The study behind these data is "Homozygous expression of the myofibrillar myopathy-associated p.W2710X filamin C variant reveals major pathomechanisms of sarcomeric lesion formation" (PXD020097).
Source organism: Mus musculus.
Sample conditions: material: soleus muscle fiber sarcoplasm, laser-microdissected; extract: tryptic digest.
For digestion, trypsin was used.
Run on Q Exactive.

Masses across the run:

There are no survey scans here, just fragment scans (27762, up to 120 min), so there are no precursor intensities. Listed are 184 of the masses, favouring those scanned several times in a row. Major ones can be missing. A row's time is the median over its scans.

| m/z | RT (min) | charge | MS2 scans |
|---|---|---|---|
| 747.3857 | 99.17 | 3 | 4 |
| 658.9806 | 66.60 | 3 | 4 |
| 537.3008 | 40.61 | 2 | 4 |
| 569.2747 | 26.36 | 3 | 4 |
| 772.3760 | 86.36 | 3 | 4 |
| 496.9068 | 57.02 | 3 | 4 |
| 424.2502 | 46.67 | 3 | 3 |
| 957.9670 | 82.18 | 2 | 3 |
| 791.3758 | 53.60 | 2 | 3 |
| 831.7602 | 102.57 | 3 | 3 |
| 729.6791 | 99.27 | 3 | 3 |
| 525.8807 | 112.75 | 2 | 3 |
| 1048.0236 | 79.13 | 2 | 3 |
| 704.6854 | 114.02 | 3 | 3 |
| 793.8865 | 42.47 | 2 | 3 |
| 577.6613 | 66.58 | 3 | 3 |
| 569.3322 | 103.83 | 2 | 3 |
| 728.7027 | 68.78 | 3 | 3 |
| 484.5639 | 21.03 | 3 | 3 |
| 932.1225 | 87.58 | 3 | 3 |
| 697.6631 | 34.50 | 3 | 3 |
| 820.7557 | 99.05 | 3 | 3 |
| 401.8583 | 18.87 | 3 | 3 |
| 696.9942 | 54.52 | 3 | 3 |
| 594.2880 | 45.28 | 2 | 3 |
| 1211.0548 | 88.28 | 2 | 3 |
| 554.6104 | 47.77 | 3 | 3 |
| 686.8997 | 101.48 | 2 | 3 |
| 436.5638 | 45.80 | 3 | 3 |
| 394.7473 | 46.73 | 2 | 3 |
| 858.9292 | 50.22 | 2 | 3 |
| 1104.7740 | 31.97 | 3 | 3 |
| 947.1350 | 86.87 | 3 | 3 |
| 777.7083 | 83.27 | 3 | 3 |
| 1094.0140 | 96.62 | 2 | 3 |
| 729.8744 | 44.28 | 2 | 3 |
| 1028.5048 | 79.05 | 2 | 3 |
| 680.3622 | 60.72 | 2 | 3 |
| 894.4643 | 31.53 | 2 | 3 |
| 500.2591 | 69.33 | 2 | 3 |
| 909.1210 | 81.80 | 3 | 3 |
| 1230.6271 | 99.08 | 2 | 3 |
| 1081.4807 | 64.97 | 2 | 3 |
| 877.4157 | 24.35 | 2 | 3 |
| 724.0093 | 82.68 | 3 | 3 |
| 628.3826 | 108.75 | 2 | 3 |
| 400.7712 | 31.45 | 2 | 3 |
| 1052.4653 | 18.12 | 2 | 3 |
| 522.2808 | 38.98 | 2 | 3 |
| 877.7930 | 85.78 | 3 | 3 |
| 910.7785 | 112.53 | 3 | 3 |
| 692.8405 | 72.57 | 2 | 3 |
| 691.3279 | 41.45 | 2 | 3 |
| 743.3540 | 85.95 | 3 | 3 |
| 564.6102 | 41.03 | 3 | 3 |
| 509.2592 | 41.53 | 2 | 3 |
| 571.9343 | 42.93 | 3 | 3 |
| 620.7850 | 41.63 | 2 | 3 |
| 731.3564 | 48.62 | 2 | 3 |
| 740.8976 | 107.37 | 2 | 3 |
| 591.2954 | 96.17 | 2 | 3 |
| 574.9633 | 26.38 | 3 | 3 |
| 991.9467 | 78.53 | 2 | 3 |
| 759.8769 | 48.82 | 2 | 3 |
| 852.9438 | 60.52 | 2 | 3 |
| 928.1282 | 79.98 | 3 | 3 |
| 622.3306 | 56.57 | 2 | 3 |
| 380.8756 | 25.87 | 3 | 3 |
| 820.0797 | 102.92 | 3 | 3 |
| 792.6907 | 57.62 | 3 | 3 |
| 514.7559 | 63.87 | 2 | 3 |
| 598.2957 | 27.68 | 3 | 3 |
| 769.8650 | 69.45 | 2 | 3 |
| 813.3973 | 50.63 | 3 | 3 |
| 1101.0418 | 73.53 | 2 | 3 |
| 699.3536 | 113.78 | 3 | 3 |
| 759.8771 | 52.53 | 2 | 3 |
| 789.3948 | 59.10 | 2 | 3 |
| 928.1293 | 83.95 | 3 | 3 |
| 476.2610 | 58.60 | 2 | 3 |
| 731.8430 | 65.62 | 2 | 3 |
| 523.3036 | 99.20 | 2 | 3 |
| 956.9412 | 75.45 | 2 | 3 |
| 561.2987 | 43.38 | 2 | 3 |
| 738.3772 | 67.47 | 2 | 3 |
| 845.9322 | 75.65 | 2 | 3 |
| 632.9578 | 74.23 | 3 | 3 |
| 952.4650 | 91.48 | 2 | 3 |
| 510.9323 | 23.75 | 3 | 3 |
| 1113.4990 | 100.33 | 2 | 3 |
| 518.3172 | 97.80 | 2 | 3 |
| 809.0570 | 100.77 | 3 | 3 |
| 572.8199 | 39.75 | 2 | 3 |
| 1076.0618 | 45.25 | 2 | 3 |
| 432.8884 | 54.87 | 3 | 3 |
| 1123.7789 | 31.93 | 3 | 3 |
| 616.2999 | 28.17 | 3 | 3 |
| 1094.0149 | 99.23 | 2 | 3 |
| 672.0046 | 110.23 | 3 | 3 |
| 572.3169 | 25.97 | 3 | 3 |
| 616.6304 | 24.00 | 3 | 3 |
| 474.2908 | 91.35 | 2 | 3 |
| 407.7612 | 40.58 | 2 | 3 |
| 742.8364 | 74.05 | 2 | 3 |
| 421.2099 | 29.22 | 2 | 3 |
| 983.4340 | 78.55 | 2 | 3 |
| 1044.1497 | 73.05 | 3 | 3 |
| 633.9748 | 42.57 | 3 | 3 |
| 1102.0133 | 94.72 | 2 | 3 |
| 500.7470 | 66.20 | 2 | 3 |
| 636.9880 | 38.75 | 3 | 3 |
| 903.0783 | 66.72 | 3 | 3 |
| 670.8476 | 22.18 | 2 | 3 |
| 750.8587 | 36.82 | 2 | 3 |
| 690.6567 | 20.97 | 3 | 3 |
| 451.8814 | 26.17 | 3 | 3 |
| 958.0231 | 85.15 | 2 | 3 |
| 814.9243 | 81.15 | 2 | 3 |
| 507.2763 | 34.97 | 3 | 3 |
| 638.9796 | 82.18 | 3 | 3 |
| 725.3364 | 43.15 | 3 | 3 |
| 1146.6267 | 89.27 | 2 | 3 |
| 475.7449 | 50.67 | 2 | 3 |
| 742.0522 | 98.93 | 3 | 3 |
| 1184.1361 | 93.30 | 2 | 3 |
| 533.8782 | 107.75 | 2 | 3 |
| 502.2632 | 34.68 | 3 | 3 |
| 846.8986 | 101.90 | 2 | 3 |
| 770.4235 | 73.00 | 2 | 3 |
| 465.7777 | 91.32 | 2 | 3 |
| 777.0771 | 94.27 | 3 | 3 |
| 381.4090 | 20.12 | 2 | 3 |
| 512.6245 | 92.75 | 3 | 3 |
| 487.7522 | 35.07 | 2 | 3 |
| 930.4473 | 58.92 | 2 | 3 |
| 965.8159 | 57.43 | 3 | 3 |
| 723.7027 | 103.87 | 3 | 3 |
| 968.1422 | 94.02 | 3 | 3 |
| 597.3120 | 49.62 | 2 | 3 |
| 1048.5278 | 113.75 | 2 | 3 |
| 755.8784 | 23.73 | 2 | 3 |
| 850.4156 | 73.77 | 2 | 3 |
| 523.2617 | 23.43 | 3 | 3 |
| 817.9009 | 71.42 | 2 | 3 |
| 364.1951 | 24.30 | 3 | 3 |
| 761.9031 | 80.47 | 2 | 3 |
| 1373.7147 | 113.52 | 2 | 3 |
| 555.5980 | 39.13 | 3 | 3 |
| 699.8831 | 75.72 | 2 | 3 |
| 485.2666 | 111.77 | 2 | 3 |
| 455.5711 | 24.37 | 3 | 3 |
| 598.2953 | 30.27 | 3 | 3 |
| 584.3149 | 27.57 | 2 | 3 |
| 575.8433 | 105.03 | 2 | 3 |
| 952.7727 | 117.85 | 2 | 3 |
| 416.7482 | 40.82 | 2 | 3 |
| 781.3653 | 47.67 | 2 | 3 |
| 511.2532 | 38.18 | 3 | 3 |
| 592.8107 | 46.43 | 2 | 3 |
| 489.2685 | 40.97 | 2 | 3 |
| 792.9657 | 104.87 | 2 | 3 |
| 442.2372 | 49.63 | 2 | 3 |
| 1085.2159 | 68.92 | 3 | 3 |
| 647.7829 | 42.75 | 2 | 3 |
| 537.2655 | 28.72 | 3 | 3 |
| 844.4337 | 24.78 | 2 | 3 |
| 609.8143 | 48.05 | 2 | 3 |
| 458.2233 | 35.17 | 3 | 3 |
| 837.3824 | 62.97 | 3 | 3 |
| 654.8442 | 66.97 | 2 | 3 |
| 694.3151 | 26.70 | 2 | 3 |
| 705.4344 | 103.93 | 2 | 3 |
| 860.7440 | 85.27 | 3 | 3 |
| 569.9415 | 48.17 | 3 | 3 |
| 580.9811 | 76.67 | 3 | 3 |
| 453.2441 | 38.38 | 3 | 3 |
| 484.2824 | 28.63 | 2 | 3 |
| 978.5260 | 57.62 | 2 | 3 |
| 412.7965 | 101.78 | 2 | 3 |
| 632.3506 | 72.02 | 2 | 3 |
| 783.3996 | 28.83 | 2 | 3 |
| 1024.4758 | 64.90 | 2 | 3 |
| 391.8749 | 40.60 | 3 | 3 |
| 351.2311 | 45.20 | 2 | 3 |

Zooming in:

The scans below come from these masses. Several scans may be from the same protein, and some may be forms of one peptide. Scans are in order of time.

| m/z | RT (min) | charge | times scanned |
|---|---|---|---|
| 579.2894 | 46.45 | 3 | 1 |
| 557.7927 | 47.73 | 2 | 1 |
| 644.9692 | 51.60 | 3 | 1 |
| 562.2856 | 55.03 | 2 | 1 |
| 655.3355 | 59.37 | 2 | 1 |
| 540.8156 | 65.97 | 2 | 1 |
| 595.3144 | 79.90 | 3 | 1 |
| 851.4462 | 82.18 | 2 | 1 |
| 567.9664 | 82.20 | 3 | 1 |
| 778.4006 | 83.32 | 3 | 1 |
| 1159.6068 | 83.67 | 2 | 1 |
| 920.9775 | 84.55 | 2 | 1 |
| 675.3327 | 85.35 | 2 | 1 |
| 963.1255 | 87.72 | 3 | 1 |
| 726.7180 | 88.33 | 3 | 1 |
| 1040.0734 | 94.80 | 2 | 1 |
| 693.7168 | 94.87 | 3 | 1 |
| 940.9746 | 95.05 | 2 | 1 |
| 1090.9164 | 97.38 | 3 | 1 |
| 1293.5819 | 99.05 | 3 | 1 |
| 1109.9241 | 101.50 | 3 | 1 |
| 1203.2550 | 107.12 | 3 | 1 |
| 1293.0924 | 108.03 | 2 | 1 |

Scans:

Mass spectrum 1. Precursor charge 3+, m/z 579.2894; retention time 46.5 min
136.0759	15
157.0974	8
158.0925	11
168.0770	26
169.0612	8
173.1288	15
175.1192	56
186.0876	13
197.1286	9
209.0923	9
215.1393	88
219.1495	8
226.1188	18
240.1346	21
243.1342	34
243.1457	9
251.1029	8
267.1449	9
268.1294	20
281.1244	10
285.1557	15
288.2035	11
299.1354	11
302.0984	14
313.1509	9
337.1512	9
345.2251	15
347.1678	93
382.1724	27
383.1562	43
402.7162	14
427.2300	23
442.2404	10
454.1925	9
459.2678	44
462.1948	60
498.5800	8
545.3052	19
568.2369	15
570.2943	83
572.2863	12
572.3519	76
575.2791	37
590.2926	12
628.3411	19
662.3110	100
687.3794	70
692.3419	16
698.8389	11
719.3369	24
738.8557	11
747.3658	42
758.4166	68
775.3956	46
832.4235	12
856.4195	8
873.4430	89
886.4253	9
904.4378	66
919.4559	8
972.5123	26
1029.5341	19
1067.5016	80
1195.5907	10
Peptide call: LEPSNKYEISIDGDR
Certainty: confident, 99%
Protein: Titin (Ttn, A2ASS6)
Annotation: 662.3110 (y_6) | 347.1678 (y_3) | 215.1393 (a_2) | 1067.5016 (y_9) | 904.4378 (y_8) | 462.1948 (y_4) | 175.1192 (y_1) | 775.3956 (y_7) | 747.3658 (y_13^2) | 575.2791 (y_5) | 243.1342 (b_2) | 719.3369 (int(PSNKYE)) | 427.2300 (int(PSNK)) | 136.0759 (Y immonium) | 832.4235 (b_7) | 572.2863 (b_10-18^2) | 590.2926 (int(PSNKY)) | 158.0925 (y_1-17) | 299.1354 (int(PSN)) | 738.8557 (y_13-17^2) | 698.8389 (y_12^2) | 1195.5907 (y_10) | 281.1244 (int(PSN-18)) | 243.1457 (int(NK)) | 886.4253 (y_8-18) | 498.5800 (y_13^3)
Looks chimeric with: QGVDADINGLR, 2+, precursor 579.30. Ions: 186.0876 (b_2) | 285.1557 (b_3) | 288.2035 (y_2) | 345.2251 (y_3) | 459.2678 (y_4) | 572.3519 (y_5) | 687.3794 (y_6) | 758.4166 (y_7) | 873.4430 (y_8) | 972.5123 (y_9) | 1029.5341 (y_10)

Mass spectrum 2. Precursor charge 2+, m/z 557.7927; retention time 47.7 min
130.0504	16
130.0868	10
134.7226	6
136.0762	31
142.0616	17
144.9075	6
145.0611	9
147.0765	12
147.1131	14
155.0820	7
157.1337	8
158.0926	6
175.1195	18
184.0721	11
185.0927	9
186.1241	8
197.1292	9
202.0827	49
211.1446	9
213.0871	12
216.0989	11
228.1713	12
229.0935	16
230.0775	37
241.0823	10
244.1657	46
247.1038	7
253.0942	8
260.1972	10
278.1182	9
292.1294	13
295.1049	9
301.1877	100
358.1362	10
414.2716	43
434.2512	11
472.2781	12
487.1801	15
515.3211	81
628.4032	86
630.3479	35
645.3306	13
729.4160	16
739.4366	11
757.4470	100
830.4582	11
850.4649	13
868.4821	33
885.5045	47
Peptide call: [Carbamidomethyl]-DGQELTLGPK
Certainty: leaning, 70%
Protein: Titin (Ttn, A2ASS6), if the peptide is right
Annotation: 301.1877 (y_3) | 757.4470 (y_7) | 628.4032 (y_6) | 515.3211 (y_5) | 202.0827 (a_2) | 885.5045 (y_8) | 244.1657 (y_2) | 414.2716 (y_4) | 230.0775 (b_2) | 868.4821 (y_8-17) | 487.1801 (b_4) | 147.1131 (y_1) | 739.4366 (y_7-18) | 434.2512 (y_8-18^2) | 130.0868 (y_1-17) | 358.1362 (b_3) | 145.0611 (a_1) | 155.0820 (int(GP))

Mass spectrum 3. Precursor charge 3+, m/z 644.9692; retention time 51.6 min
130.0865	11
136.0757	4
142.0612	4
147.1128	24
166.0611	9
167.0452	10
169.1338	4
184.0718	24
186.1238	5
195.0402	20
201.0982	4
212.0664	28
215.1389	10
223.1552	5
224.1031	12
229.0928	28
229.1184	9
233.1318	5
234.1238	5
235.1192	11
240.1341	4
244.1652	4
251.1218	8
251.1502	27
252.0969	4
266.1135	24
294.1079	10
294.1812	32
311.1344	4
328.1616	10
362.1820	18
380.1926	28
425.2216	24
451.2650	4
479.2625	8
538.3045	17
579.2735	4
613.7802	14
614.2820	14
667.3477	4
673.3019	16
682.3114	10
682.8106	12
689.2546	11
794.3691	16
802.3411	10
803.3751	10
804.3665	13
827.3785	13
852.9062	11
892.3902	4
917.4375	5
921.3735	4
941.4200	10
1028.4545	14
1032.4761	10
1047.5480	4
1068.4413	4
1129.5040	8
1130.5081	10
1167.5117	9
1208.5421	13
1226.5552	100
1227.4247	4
Peptide call: NNVEIHPTSNC[Carbamidomethyl]EIMFK
Certainty: confident, 99%
Protein: Titin (Ttn, A2ASS6)
Annotation: 1226.5552 (y_10) | 294.1812 (y_2) | 229.0928 (b_2) | 380.1926 (int(EIH)) | 212.0664 (b_2-17) | 251.1502 (int(IH)) | 425.2216 (y_3) | 147.1128 (y_1) | 362.1820 (int(EIH-18)) | 538.3045 (y_4) | 673.3019 (y_11-18^2) | 794.3691 (y_13-18^2) | 614.2820 (y_10^2 13C) | 613.7802 (y_10^2) | 1028.4545 (y_8) | 827.3785 (y_6) | 1208.5421 (y_10-18) | 682.8106 (y_11^2 13C) | 235.1192 (int(HP)) | 852.9062 (y_14^2) | 130.0865 (y_1-17) | 689.2546 (int(PTSNC[Carbamidomethyl]E)) | 1130.5081 (y_9 13C) | 682.3114 (y_11^2) | 803.3751 (y_13^2) | 328.1616 (b_3) | 941.4200 (y_7) | 229.1184 (int(VE)) | 479.2625 (int(VEIH)) | 1129.5040 (y_9) | 223.1552 (int(IH-28)) | 667.3477 (y_5) | 311.1344 (b_3-17) | 201.0982 (a_2)

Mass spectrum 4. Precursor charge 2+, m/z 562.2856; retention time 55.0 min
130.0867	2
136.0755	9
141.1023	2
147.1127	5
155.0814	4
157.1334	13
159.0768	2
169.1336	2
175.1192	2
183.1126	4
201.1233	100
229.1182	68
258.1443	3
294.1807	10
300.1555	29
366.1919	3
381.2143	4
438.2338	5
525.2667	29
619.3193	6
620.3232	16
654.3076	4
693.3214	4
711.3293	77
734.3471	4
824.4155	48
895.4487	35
Peptide call: DLALGESGSFK
Certainty: confident, 99%
Protein: Titin (Ttn, A2ASS6)
Annotation: 201.1233 (a_2) | 711.3293 (y_7) | 229.1182 (b_2) | 824.4155 (y_8) | 895.4487 (y_9) | 525.2667 (y_5) | 300.1555 (b_3) | 294.1807 (y_2) | 147.1127 (y_1) | 438.2338 (y_4) | 693.3214 (y_7-18) | 654.3076 (y_6) | 381.2143 (y_3) | 130.0867 (y_1-17)

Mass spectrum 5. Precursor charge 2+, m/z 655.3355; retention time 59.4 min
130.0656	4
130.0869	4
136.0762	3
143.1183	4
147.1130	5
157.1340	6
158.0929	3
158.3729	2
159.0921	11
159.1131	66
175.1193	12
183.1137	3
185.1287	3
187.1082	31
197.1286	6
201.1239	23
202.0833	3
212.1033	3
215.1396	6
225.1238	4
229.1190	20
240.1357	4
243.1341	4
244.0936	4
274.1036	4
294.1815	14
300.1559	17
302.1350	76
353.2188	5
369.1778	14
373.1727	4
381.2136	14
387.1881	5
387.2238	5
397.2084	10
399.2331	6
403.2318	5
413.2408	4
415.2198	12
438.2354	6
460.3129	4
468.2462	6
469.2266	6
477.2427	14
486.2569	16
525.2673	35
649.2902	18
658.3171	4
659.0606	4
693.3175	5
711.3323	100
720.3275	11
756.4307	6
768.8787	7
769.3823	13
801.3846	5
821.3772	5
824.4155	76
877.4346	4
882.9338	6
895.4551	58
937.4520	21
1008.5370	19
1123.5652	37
Compared with scan 4, the neutral mass is about 186.10 Da heavier. Recurring here: scan 4's y_1, y_2, y_3, y_4, y_5, y_7, y_8 and y_9. Shifted by that mass: scan 4's b_2 to 415.2198 (b_4 here), b_3 to 486.2569 (b_5 here).
Peptide call: SVDLALGESGSFK
Certainty: confident, 99%
Protein: Titin (Ttn, A2ASS6)
Annotation: 711.3323 (y_7) | 302.1350 (b_3) | 824.4155 (y_8) | 159.1131 (a_2) | 895.4551 (y_9) | 1123.5652 (y_11) | 525.2673 (y_5) | 187.1082 (b_2) | 201.1239 (int(DL-28)) | 229.1190 (int(DL)) | 1008.5370 (y_10) | 300.1559 (int(DLA)) | 486.2569 (b_5) | 294.1815 (y_2) | 381.2136 (y_3) | 415.2198 (b_4) | 397.2084 (b_4-18) | 157.1340 (int(LA-28)) | 438.2354 (y_4) | 468.2462 (b_5-18) | 693.3175 (y_7-18) | 387.1881 (int(LGES)) | 387.2238 (a_4) | 147.1130 (y_1) | 877.4346 (y_9-18) | 413.2408 (int(DLAL)) | 274.1036 (int(GES)) | 130.0869 (y_1-17) | 185.1287 (int(LA))

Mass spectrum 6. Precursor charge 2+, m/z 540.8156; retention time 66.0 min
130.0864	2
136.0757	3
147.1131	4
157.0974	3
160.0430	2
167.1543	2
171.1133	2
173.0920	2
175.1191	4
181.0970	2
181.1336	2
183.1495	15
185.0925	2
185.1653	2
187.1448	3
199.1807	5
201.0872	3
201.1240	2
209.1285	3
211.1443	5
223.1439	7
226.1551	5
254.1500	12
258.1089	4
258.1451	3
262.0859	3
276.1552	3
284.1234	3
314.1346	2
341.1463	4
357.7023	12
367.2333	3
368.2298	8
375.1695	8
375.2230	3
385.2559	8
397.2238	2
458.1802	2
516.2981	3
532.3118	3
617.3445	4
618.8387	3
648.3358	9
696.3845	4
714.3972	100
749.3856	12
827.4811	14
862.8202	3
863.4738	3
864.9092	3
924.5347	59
Peptide call: [Carbamidomethyl]-VPIPTMPIR
Certainty: fairly confident, 85%
Protein: Titin (Ttn, A2ASS6)
Annotation: 714.3972 (y_6) | 924.5347 (y_8) | 183.1495 (int(PI-28)) | 827.4811 (y_7) | 254.1500 (b_2) | 357.7023 (y_6^2) | 385.2559 (y_3) | 368.2298 (y_3-17) | 226.1551 (a_2) | 211.1443 (int(PI)) | 617.3445 (y_5) | 175.1191 (y_1) | 367.2333 (b_3) | 157.0974 (b_1) | 516.2981 (y_4)

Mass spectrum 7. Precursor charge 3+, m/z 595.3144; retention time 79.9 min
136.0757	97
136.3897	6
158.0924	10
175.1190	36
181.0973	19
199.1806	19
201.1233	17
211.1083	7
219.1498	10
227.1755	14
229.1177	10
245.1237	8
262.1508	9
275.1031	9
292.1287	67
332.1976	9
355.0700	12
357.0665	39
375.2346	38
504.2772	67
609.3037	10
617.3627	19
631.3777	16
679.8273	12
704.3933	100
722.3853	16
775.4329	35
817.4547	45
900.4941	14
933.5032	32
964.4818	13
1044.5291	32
Peptide call: YQIAFVEGTASLEISR
Certainty: confident, 99%
Protein: Titin (Ttn, A2ASS6)
Annotation: 704.3933 (y_6) | 136.0757 (Y immonium) | 504.2772 (y_4) | 292.1287 (b_2) | 375.2346 (y_3) | 175.1190 (y_1) | 775.4329 (y_7) | 933.5032 (y_9) | 1044.5291 (y_10-18) | 617.3627 (y_5) | 201.1233 (int(SL)) | 722.3853 (b_6) | 158.0924 (y_1-17) | 229.1177 (int(VE)) | 332.1976 (int(IAF)) | 262.1508 (y_2) | 275.1031 (b_2-17) | 245.1237 (y_2-17) | 211.1083 (int(VE-18))

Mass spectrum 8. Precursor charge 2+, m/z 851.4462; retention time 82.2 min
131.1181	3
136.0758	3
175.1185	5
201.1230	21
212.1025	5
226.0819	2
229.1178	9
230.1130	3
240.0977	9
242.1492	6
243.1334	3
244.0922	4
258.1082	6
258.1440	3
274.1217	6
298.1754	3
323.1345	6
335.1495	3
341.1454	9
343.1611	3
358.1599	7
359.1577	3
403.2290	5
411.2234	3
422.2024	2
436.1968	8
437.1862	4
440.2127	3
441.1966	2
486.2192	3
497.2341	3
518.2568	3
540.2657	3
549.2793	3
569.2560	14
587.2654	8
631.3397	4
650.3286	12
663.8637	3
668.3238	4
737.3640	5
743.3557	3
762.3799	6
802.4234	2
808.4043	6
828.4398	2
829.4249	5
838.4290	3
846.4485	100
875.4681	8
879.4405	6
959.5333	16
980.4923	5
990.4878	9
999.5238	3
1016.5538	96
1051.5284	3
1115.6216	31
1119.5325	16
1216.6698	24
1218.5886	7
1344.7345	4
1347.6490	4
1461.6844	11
Peptide call: DIEQTVGLPVTLTC[Carbamidomethyl]R
Certainty: confident, 99%
Protein: Titin (Ttn, A2ASS6)
Annotation: 846.4485 (y_7) | 1016.5538 (y_9) | 1115.6216 (y_10) | 1216.6698 (y_11) | 201.1230 (a_2) | 959.5333 (y_8) | 569.2560 (b_5-18) | 650.3286 (y_5) | 229.1178 (b_2) | 240.0977 (int(EQ-18)) | 341.1454 (int(EQT-18)) | 587.2654 (b_5) | 436.1968 (y_3) | 358.1599 (b_3) | 258.1082 (int(EQ)) | 212.1025 (int(QT-18)) | 175.1185 (y_1) | 829.4249 (y_7-17) | 1344.7345 (y_12) | 668.3238 (b_6-18) | 549.2793 (y_4) | 838.4290 (b_8-18) | 258.1440 (int(TVG)) | 486.2192 (b_4) | 663.8637 (y_12-18^2) | 243.1334 (int(IE)) | 335.1495 (y_2) | 743.3557 (b_7) | 298.1754 (int(PVT)) | 230.1130 (int(QT)) | 359.1577 (int(EQT)) | 999.5238 (y_9-17) | 828.4398 (y_7-18)
Looks chimeric with: LQNEIEDLMVDVER, 2+, precursor 851.92. Ions: 242.1492 (b_2) | 403.2290 (y_3) | 518.2568 (y_4) | 1347.6490 (y_11) | 1461.6844 (y_12)

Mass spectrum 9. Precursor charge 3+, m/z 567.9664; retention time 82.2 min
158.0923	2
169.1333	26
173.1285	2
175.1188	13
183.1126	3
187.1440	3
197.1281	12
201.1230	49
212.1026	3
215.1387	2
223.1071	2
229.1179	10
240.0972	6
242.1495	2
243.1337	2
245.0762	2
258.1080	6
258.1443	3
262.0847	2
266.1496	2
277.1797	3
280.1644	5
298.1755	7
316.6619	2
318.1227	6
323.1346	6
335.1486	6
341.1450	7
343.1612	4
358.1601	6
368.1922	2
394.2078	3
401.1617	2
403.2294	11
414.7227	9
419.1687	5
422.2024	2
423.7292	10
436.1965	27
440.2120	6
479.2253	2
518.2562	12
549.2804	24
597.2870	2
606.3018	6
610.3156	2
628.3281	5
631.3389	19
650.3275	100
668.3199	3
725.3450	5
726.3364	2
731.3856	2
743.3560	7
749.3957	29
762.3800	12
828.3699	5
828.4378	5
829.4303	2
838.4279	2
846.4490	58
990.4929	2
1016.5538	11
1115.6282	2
The same neutral mass as scan 8, in a different charge state and at about the same time. Recurring here: that scan's y_1, y_2, y_3, y_4, y_5, y_7, y_9 and y_10.
Peptide call: DIEQTVGLPVTLTC[Carbamidomethyl]R
Certainty: confident, 99%
Protein: Titin (Ttn, A2ASS6)
Annotation: 650.3275 (y_5) | 846.4490 (y_7) | 201.1230 (a_2) | 749.3957 (y_6) | 436.1965 (y_3) | 169.1333 (int(PV-28)) | 549.2804 (y_4) | 175.1188 (y_1) | 197.1281 (int(PV)) | 1016.5538 (y_9) | 229.1179 (b_2) | 423.7292 (y_7^2) | 414.7227 (y_7-18^2) | 743.3560 (b_7) | 298.1755 (int(PVT)) | 318.1227 (y_2-17) | 240.0972 (int(EQ-18)) | 358.1601 (b_3) | 335.1486 (y_2) | 258.1080 (int(EQ)) | 828.4378 (y_7-18) | 280.1644 (int(PVT-18)) | 725.3450 (b_7-18) | 419.1687 (y_3-17) | 668.3199 (b_6-18) | 187.1440 (int(TL-28)) | 258.1443 (int(TVG)) | 731.3856 (y_6-18) | 829.4303 (y_7-17) | 262.0847 (int(TC[Carbamidomethyl])) | 316.6619 (y_5-18^2) | 726.3364 (b_7-17) | 838.4279 (b_8-18) | 1115.6282 (y_10) | 243.1337 (int(IE)) | 158.0923 (y_1-17) | 215.1387 (int(TL))

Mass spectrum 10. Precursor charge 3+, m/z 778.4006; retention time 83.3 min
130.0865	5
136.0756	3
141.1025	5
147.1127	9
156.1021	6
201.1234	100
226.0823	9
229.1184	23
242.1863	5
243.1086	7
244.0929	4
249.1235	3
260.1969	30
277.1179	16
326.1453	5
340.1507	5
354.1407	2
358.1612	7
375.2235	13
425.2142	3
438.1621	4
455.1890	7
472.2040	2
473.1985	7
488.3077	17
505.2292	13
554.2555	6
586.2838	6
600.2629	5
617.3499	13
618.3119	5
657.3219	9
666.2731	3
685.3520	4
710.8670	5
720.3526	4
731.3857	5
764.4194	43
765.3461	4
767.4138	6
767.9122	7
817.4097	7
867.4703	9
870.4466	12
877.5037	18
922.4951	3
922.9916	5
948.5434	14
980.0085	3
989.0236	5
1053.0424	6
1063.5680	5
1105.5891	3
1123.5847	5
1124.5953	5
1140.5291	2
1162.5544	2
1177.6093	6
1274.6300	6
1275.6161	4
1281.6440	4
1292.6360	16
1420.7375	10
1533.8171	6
Peptide call: DIENQTVLKDNDAIFEIDIK
Certainty: confident, 99%
Protein: Titin (Ttn, A2ASS6)
Annotation: 201.1234 (a_2) | 764.4194 (y_6) | 260.1969 (y_2) | 229.1184 (b_2) | 877.5037 (y_7) | 488.3077 (y_4) | 1292.6360 (y_11) | 277.1179 (int(FE)) | 948.5434 (y_8) | 505.2292 (int(FEID)) | 375.2235 (y_3) | 617.3499 (y_5) | 1420.7375 (y_12) | 147.1127 (y_1) | 226.0823 (int(EN-18)) | 867.4703 (y_15^2) | 243.1086 (int(NQ)) | 473.1985 (int(ENQT)) | 767.9122 (y_13^2 13C) | 358.1612 (b_3) | 1177.6093 (y_10) | 767.4138 (y_13^2) | 1533.8171 (y_13) | 1274.6300 (y_11-18) | 1053.0424 (y_18^2) | 130.0865 (y_1-17) | 600.2629 (b_5) | 922.9916 (y_16-17^2) | 340.1507 (b_3-18) | 1063.5680 (y_9) | 242.1863 (y_2-18) | 710.8670 (y_12^2) | 244.0929 (int(EN)) | 1275.6161 (y_11-17) | 249.1235 (int(FE-28)) | 980.0085 (y_17-17^2) | 922.4951 (y_16-18^2) | 472.2040 (b_4)

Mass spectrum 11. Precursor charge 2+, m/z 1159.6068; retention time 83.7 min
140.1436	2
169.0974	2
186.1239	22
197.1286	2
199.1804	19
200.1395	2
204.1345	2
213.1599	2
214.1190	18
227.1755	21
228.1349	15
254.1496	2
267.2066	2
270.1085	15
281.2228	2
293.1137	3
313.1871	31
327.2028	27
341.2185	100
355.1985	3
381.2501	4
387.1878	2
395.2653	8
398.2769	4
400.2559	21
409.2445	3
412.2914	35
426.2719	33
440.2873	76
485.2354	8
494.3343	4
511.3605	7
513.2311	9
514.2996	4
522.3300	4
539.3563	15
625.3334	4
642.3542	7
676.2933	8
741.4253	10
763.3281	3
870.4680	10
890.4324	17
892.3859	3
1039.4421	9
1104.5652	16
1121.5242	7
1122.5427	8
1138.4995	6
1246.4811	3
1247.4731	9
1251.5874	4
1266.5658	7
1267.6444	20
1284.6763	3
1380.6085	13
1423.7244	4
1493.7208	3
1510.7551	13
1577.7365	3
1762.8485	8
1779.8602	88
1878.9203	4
Peptide call: IINVVPGDSGVYSFEVQNPVGK
Certainty: confident, 99%
Protein: Titin (Ttn, A2ASS6)
Annotation: 341.2185 (b_3) | 1779.8602 (y_17) | 440.2873 (b_4) | 412.2914 (a_4) | 426.2719 (int(INVV)) | 313.1871 (int(NVV)) | 327.2028 (int(INV)) | 186.1239 (y_2-18) | 400.2559 (y_4) | 227.1755 (b_2) | 1267.6444 (y_11) | 199.1804 (a_2) | 214.1190 (int(NV)) | 890.4324 (y_17^2) | 1104.5652 (y_10) | 539.3563 (b_5) | 228.1349 (int(IN)) | 270.1085 (int(PGD)) | 1510.7551 (y_14) | 741.4253 (y_7) | 870.4680 (y_8) | 513.2311 (int(PGDSGV)) | 511.3605 (a_5) | 642.3542 (y_6) | 514.2996 (y_5) | 522.3300 (b_5-17) | 1423.7244 (y_13) | 625.3334 (y_6-17) | 1878.9203 (y_18) | 1493.7208 (y_14-17) | 204.1345 (y_2) | 254.1496 (int(VPG)) | 200.1395 (int(IN-28)) | 197.1286 (int(VP))

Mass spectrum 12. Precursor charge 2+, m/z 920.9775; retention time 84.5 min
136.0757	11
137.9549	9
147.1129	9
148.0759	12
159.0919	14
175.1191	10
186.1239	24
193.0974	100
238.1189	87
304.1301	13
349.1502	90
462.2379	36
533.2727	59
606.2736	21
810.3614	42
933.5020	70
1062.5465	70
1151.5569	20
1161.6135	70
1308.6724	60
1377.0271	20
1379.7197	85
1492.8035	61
Peptide call: [Carbamidomethyl]-YQIAFVEGTASLEISR
Certainty: doubtful, 35%
Protein: Titin (Ttn, A2ASS6), if the peptide is right
Annotation: 193.0974 (a_1) | 349.1502 (b_2) | 1379.7197 (y_13) | 1161.6135 (y_11) | 1062.5465 (y_10) | 933.5020 (y_9) | 1492.8035 (y_14) | 1308.6724 (y_12) | 533.2727 (b_4) | 462.2379 (b_3) | 136.0757 (Y immonium) | 175.1191 (y_1)

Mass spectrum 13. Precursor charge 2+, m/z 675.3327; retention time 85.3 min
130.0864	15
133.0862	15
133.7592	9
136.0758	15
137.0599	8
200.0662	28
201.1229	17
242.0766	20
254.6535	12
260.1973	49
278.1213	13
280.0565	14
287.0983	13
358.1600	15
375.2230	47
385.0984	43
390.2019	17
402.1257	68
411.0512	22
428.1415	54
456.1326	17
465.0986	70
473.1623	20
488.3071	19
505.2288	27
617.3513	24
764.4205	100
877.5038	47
Against scan 10, the neutral mass is about 983.53 Da lighter. Shared peaks include that scan's y_2, y_3, y_4, y_5, y_6 and y_7.
Peptide call: [Carbamidomethyl]-DNDAIFEIDIK
Certainty: leaning, 70%
Protein: Titin (Ttn, A2ASS6), if the peptide is right
Annotation: 764.4205 (y_6) | 402.1257 (b_3) | 260.1973 (y_2) | 877.5038 (y_7) | 375.2230 (y_3) | 385.0984 (b_3-17) | 505.2288 (int(FEID)) | 617.3513 (y_5) | 473.1623 (b_4) | 488.3071 (y_4) | 390.2019 (int(IFE)) | 456.1326 (b_4-17) | 130.0864 (y_1-17) | 358.1600 (int(EID)) | 287.0983 (b_2)

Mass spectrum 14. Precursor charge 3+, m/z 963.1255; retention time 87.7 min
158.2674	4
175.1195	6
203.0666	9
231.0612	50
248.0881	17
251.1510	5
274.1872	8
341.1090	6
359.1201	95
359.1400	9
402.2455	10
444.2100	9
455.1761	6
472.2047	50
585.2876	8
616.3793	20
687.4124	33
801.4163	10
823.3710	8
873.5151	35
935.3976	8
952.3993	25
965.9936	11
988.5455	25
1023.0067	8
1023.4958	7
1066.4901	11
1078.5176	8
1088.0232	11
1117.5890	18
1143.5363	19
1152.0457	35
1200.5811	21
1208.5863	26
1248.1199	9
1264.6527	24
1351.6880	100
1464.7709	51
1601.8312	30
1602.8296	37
Peptide call: DDQILEENDN[Deamidated]VHISFEDSVATLQVR
Certainty: tentative, 60%
Alternative assignments: DDQILEEN[Deamidated]DNVHISFEDSVATLQVR (doubtful, 35%)
The fragments leave the site open.
Protein: Titin (Ttn, A2ASS6)
Annotation (best match): 1351.6880 (y_12) | 359.1201 (b_3) | 1464.7709 (y_13) | 231.0612 (b_2) | 472.2047 (b_4) | 1602.8296 (y_14 13C) | 873.5151 (y_8) | 1152.0457 (y_20^2) | 687.4124 (y_6) | 1601.8312 (y_14) | 1208.5863 (y_21^2) | 988.5455 (y_9) | 1264.6527 (y_11) | 616.3793 (y_5) | 1143.5363 (y_20-17^2) | 1117.5890 (y_10) | 402.2455 (y_3) | 801.4163 (y_14^2) | 444.2100 (a_4) | 203.0666 (a_2) | 1023.0067 (y_18^2) | 1078.5176 (y_19-18^2) | 274.1872 (y_2) | 585.2876 (b_5) | 455.1761 (b_4-17) | 175.1195 (y_1) | 341.1090 (b_3-18) | 251.1510 (int(HI))

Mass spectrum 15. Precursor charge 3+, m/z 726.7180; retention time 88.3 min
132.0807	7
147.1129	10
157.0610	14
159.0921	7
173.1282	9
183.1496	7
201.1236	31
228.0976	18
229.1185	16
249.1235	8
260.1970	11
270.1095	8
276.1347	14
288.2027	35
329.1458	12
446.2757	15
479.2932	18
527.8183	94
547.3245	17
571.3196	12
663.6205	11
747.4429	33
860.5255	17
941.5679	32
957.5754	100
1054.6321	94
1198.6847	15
Peptide call: SSATFQSTVAGSPPISITWLK
Certainty: fairly confident, 90%
Protein: Titin (Ttn, A2ASS6)
Annotation: 957.5754 (y_8) | 527.8183 (y_9^2) | 1054.6321 (y_9) | 747.4429 (y_6) | 201.1236 (int(TV)) | 228.0976 (b_3-18) | 479.2932 (y_8^2) | 860.5255 (y_7) | 547.3245 (y_4) | 446.2757 (y_3) | 1198.6847 (y_11) | 276.1347 (int(FQ)) | 157.0610 (b_2-18) | 329.1458 (b_4-18) | 260.1970 (y_2) | 147.1129 (y_1) | 173.1282 (int(TV-28)) | 249.1235 (int(TF)) | 159.0921 (W immonium)

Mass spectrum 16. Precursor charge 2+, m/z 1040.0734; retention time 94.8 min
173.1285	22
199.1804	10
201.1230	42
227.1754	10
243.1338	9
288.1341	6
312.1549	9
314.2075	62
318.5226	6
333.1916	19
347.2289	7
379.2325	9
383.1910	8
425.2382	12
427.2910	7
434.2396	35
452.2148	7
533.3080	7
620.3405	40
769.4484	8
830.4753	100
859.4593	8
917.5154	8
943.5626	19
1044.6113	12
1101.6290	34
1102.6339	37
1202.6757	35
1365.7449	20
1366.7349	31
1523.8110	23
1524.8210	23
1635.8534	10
Peptide call: SIILEGTYTGTLPISVTWK
Certainty: confident, 99%
Protein: Titin (Ttn, A2ASS6)
Annotation: 830.4753 (y_7) | 314.2075 (b_3) | 201.1230 (b_2) | 620.3405 (y_5) | 1102.6339 (y_10 13C) | 434.2396 (y_3) | 1202.6757 (y_11) | 1101.6290 (y_10) | 1524.8210 (y_14 13C) | 1523.8110 (y_14) | 173.1285 (a_2) | 1365.7449 (y_12) | 333.1916 (y_2) | 943.5626 (y_8) | 1044.6113 (y_9) | 199.1804 (int(II-28)) | 227.1754 (int(II)) | 243.1338 (int(LE)) | 859.4593 (b_8-18) | 533.3080 (y_4) | 427.2910 (b_4) | 288.1341 (int(TW))

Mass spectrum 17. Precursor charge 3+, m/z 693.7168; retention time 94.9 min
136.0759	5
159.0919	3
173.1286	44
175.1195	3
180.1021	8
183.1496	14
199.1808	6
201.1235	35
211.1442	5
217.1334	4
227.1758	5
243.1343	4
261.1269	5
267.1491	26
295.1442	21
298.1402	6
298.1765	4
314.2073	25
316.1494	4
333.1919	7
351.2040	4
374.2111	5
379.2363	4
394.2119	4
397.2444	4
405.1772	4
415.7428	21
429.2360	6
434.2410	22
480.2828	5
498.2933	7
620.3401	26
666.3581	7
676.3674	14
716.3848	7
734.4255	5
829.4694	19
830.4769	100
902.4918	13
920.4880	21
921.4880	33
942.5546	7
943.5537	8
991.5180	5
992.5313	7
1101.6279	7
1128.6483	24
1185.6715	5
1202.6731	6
Same neutral mass as scan 16, at another charge and at about the same time. The peaks in common include that scan's b_3, y_2, y_3, y_5, y_7, y_8, y_10 and y_11.
Peptide call: SIILEGTYTGTLPISVTWK
Certainty: confident, 99%
Protein: Titin (Ttn, A2ASS6)
Annotation: 830.4769 (y_7) | 173.1286 (a_2) | 201.1235 (b_2) | 620.3401 (y_5) | 314.2073 (b_3) | 434.2410 (y_3) | 415.7428 (y_7^2) | 183.1496 (int(LP-28)) | 943.5537 (y_8) | 333.1919 (y_2) | 1101.6279 (y_10) | 498.2933 (int(PISVT)) | 199.1808 (int(II-28)) | 1202.6731 (y_11) | 227.1758 (int(II)) | 136.0759 (Y immonium) | 211.1442 (int(LP)) | 397.2444 (int(PISV)) | 298.1765 (int(PIS)) | 243.1343 (int(LE)) | 159.0919 (W immonium)

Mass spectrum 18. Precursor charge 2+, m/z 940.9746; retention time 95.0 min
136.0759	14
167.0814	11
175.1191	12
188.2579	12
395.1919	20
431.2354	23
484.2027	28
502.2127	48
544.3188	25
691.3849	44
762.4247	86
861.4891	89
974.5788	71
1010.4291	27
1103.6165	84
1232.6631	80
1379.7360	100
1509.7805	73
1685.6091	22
Peptide call: DEKEFEELVAFIQQR
Certainty: confident, 99%
Protein: Titin (Ttn, A2ASS6)
Annotation: 1379.7360 (y_11) | 861.4891 (y_7) | 762.4247 (y_6) | 1103.6165 (y_9) | 1232.6631 (y_10) | 974.5788 (y_8) | 502.2127 (b_4) | 691.3849 (y_5) | 484.2027 (b_4-18) | 544.3188 (y_4) | 431.2354 (y_3) | 175.1191 (y_1)

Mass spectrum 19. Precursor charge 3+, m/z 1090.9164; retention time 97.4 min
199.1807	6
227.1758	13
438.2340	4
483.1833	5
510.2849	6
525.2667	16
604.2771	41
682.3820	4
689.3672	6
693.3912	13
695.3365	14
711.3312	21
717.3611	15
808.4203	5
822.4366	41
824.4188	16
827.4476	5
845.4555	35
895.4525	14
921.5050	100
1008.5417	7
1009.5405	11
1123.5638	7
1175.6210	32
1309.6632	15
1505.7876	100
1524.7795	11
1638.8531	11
Against scan 5, this peptide measures about 1961.07 Da heavier. Recurring here: that scan's y_4, y_5, y_7, y_8, y_9, y_10 and y_11.
Peptide call: LILSEHEVPPFFDLKPVSVDLALGESGSFK
Certainty: fairly confident, 90%
Protein: Titin (Ttn, A2ASS6)
Annotation: 921.5050 (b_8) | 1505.7876 (y_15) | 604.2771 (int(PPFFD)) | 822.4366 (b_7) | 1175.6210 (y_22^2) | 711.3312 (y_7) | 525.2667 (y_5) | 824.4188 (y_8) | 1309.6632 (y_13) | 717.3611 (int(PPFFDL)) | 895.4525 (y_9) | 227.1758 (b_2) | 693.3912 (b_6) | 1524.7795 (b_13) | 1008.5417 (y_10) | 1123.5638 (y_11) | 199.1807 (a_2) | 483.1833 (int(SEHE)) | 438.2340 (y_4)

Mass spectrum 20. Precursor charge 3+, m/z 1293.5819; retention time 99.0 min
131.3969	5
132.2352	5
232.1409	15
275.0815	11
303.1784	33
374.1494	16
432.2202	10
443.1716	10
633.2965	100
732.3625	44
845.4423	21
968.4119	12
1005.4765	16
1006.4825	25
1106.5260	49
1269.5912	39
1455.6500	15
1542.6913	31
Peptide call: C[Carbamidomethyl]NVSLQDSVGELELFDVDTSQSGEYTC[Carbamidomethyl]IVSNEAGR
Certainty: fairly confident, 90%
Protein: Titin (Ttn, A2ASS6)
Annotation: 633.2965 (y_6) | 1106.5260 (y_10) | 732.3625 (y_7) | 1269.5912 (y_11) | 303.1784 (y_3) | 1542.6913 (y_14) | 845.4423 (y_8) | 374.1494 (b_3) | 1005.4765 (y_9) | 232.1409 (y_2) | 1455.6500 (y_13) | 275.0815 (b_2) | 432.2202 (y_4) | 443.1716 (b_4-18)

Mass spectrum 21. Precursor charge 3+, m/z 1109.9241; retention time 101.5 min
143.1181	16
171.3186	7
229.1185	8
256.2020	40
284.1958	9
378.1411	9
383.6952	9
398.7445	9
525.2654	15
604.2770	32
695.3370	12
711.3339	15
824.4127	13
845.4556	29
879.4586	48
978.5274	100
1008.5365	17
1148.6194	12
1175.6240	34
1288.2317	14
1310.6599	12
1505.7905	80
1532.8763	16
Peptide call: [Carbamidomethyl]-LILSEHEVPPFFDLKPVSVDLALGESGSFK
Certainty: doubtful, 35%
Protein: Titin (Ttn, A2ASS6), if the peptide is right
Annotation: 978.5274 (b_8) | 1505.7905 (y_15) | 879.4586 (b_7) | 256.2020 (a_2) | 1175.6240 (y_22^2) | 604.2770 (int(PPFFD)) | 1008.5365 (y_10) | 143.1181 (a_1) | 711.3339 (y_7) | 525.2654 (y_5) | 824.4127 (y_8) | 284.1958 (b_2) | 229.1185 (int(EV))

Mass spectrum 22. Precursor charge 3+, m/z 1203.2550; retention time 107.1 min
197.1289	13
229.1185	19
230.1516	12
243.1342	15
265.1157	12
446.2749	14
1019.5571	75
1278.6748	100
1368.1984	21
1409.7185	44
Peptide call: ELEPVEVVKDSDVELEC[Carbamidomethyl]EVMGTTPFEVTWLK
Certainty: tentative, 60%
Protein: Titin (Ttn, A2ASS6), if the peptide is right
Annotation: 1278.6748 (y_11) | 1019.5571 (y_8) | 1409.7185 (y_12) | 229.1185 (int(VE)) | 243.1342 (b_2) | 446.2749 (y_3) | 197.1289 (int(PV))

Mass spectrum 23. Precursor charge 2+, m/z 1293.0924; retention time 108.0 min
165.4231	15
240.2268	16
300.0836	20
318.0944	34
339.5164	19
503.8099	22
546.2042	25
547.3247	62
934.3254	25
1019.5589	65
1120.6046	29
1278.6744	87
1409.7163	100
Peptide call: DSDVELEC[Carbamidomethyl]EVMGTTPFEVTWLK
Certainty: fairly confident, 90%
Protein: Titin (Ttn, A2ASS6)
Annotation: 1409.7163 (y_12) | 1278.6744 (y_11) | 1019.5589 (y_8) | 547.3247 (y_4) | 318.0944 (b_3) | 1120.6046 (y_9) | 546.2042 (b_5) | 300.0836 (b_3-18)

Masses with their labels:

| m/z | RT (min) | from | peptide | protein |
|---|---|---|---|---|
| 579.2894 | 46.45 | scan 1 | LEPSNKYEISIDGDR | Ttn |
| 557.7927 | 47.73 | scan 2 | [Carbamidomethyl]-DGQELTLGPK (uncertain) | Ttn, if the peptide is right |
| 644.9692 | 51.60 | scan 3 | NNVEIHPTSNC[Carbamidomethyl]EIMFK | Ttn |
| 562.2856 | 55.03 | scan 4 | DLALGESGSFK | Ttn |
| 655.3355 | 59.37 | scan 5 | SVDLALGESGSFK | Ttn |
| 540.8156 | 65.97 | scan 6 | [Carbamidomethyl]-VPIPTMPIR | Ttn |
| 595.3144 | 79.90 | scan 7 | YQIAFVEGTASLEISR | Ttn |
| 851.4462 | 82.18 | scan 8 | DIEQTVGLPVTLTC[Carbamidomethyl]R | Ttn |
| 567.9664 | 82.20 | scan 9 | DIEQTVGLPVTLTC[Carbamidomethyl]R | Ttn |
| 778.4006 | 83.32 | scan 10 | DIENQTVLKDNDAIFEIDIK | Ttn |
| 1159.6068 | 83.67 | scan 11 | IINVVPGDSGVYSFEVQNPVGK | Ttn |
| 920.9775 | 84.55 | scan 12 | [Carbamidomethyl]-YQIAFVEGTASLEISR (only a guess) | Ttn, if the peptide is right |
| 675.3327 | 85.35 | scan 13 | [Carbamidomethyl]-DNDAIFEIDIK (uncertain) | Ttn, if the peptide is right |
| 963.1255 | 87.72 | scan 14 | DDQILEENDN[Deamidated]VHISFEDSVATLQVR (site uncertain) | Ttn |
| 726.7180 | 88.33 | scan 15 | SSATFQSTVAGSPPISITWLK | Ttn |
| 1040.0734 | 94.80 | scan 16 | SIILEGTYTGTLPISVTWK | Ttn |
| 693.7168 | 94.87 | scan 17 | SIILEGTYTGTLPISVTWK | Ttn |
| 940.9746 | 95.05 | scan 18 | DEKEFEELVAFIQQR | Ttn |
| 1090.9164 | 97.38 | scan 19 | LILSEHEVPPFFDLKPVSVDLALGESGSFK | Ttn |
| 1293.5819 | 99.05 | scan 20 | C[Carbamidomethyl]NVSLQDSVGELELFDVDTSQSGEYTC[Carbamidomethyl]IVSNEAGR | Ttn |
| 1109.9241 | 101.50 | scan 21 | [Carbamidomethyl]-LILSEHEVPPFFDLKPVSVDLALGESGSFK (only a guess) | Ttn, if the peptide is right |
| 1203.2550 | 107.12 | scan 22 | ELEPVEVVKDSDVELEC[Carbamidomethyl]EVMGTTPFEVTWLK (uncertain) | Ttn, if the peptide is right |
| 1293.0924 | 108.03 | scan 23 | DSDVELEC[Carbamidomethyl]EVMGTTPFEVTWLK | Ttn |

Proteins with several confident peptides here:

- Scans 1, 3, 4, 5, 6, 7, 8, 9, 10, 11, 14, 15, 16, 17, 18, 19, 20 and 23: 16 peptides of Titin (Ttn, A2ASS6). These scans cover residues 5047-5062, 5857-5878, 5951-5996, 6890-6908, 7071-7085, 8091-8120, 8533-8554, 8709-8743, 9174-9189, 9523-9537, 9549-9568, 9585-9599 and 9830-9838 of its 35213 residues. Scans 2, 12, 13, 21 and 22 may belong here too.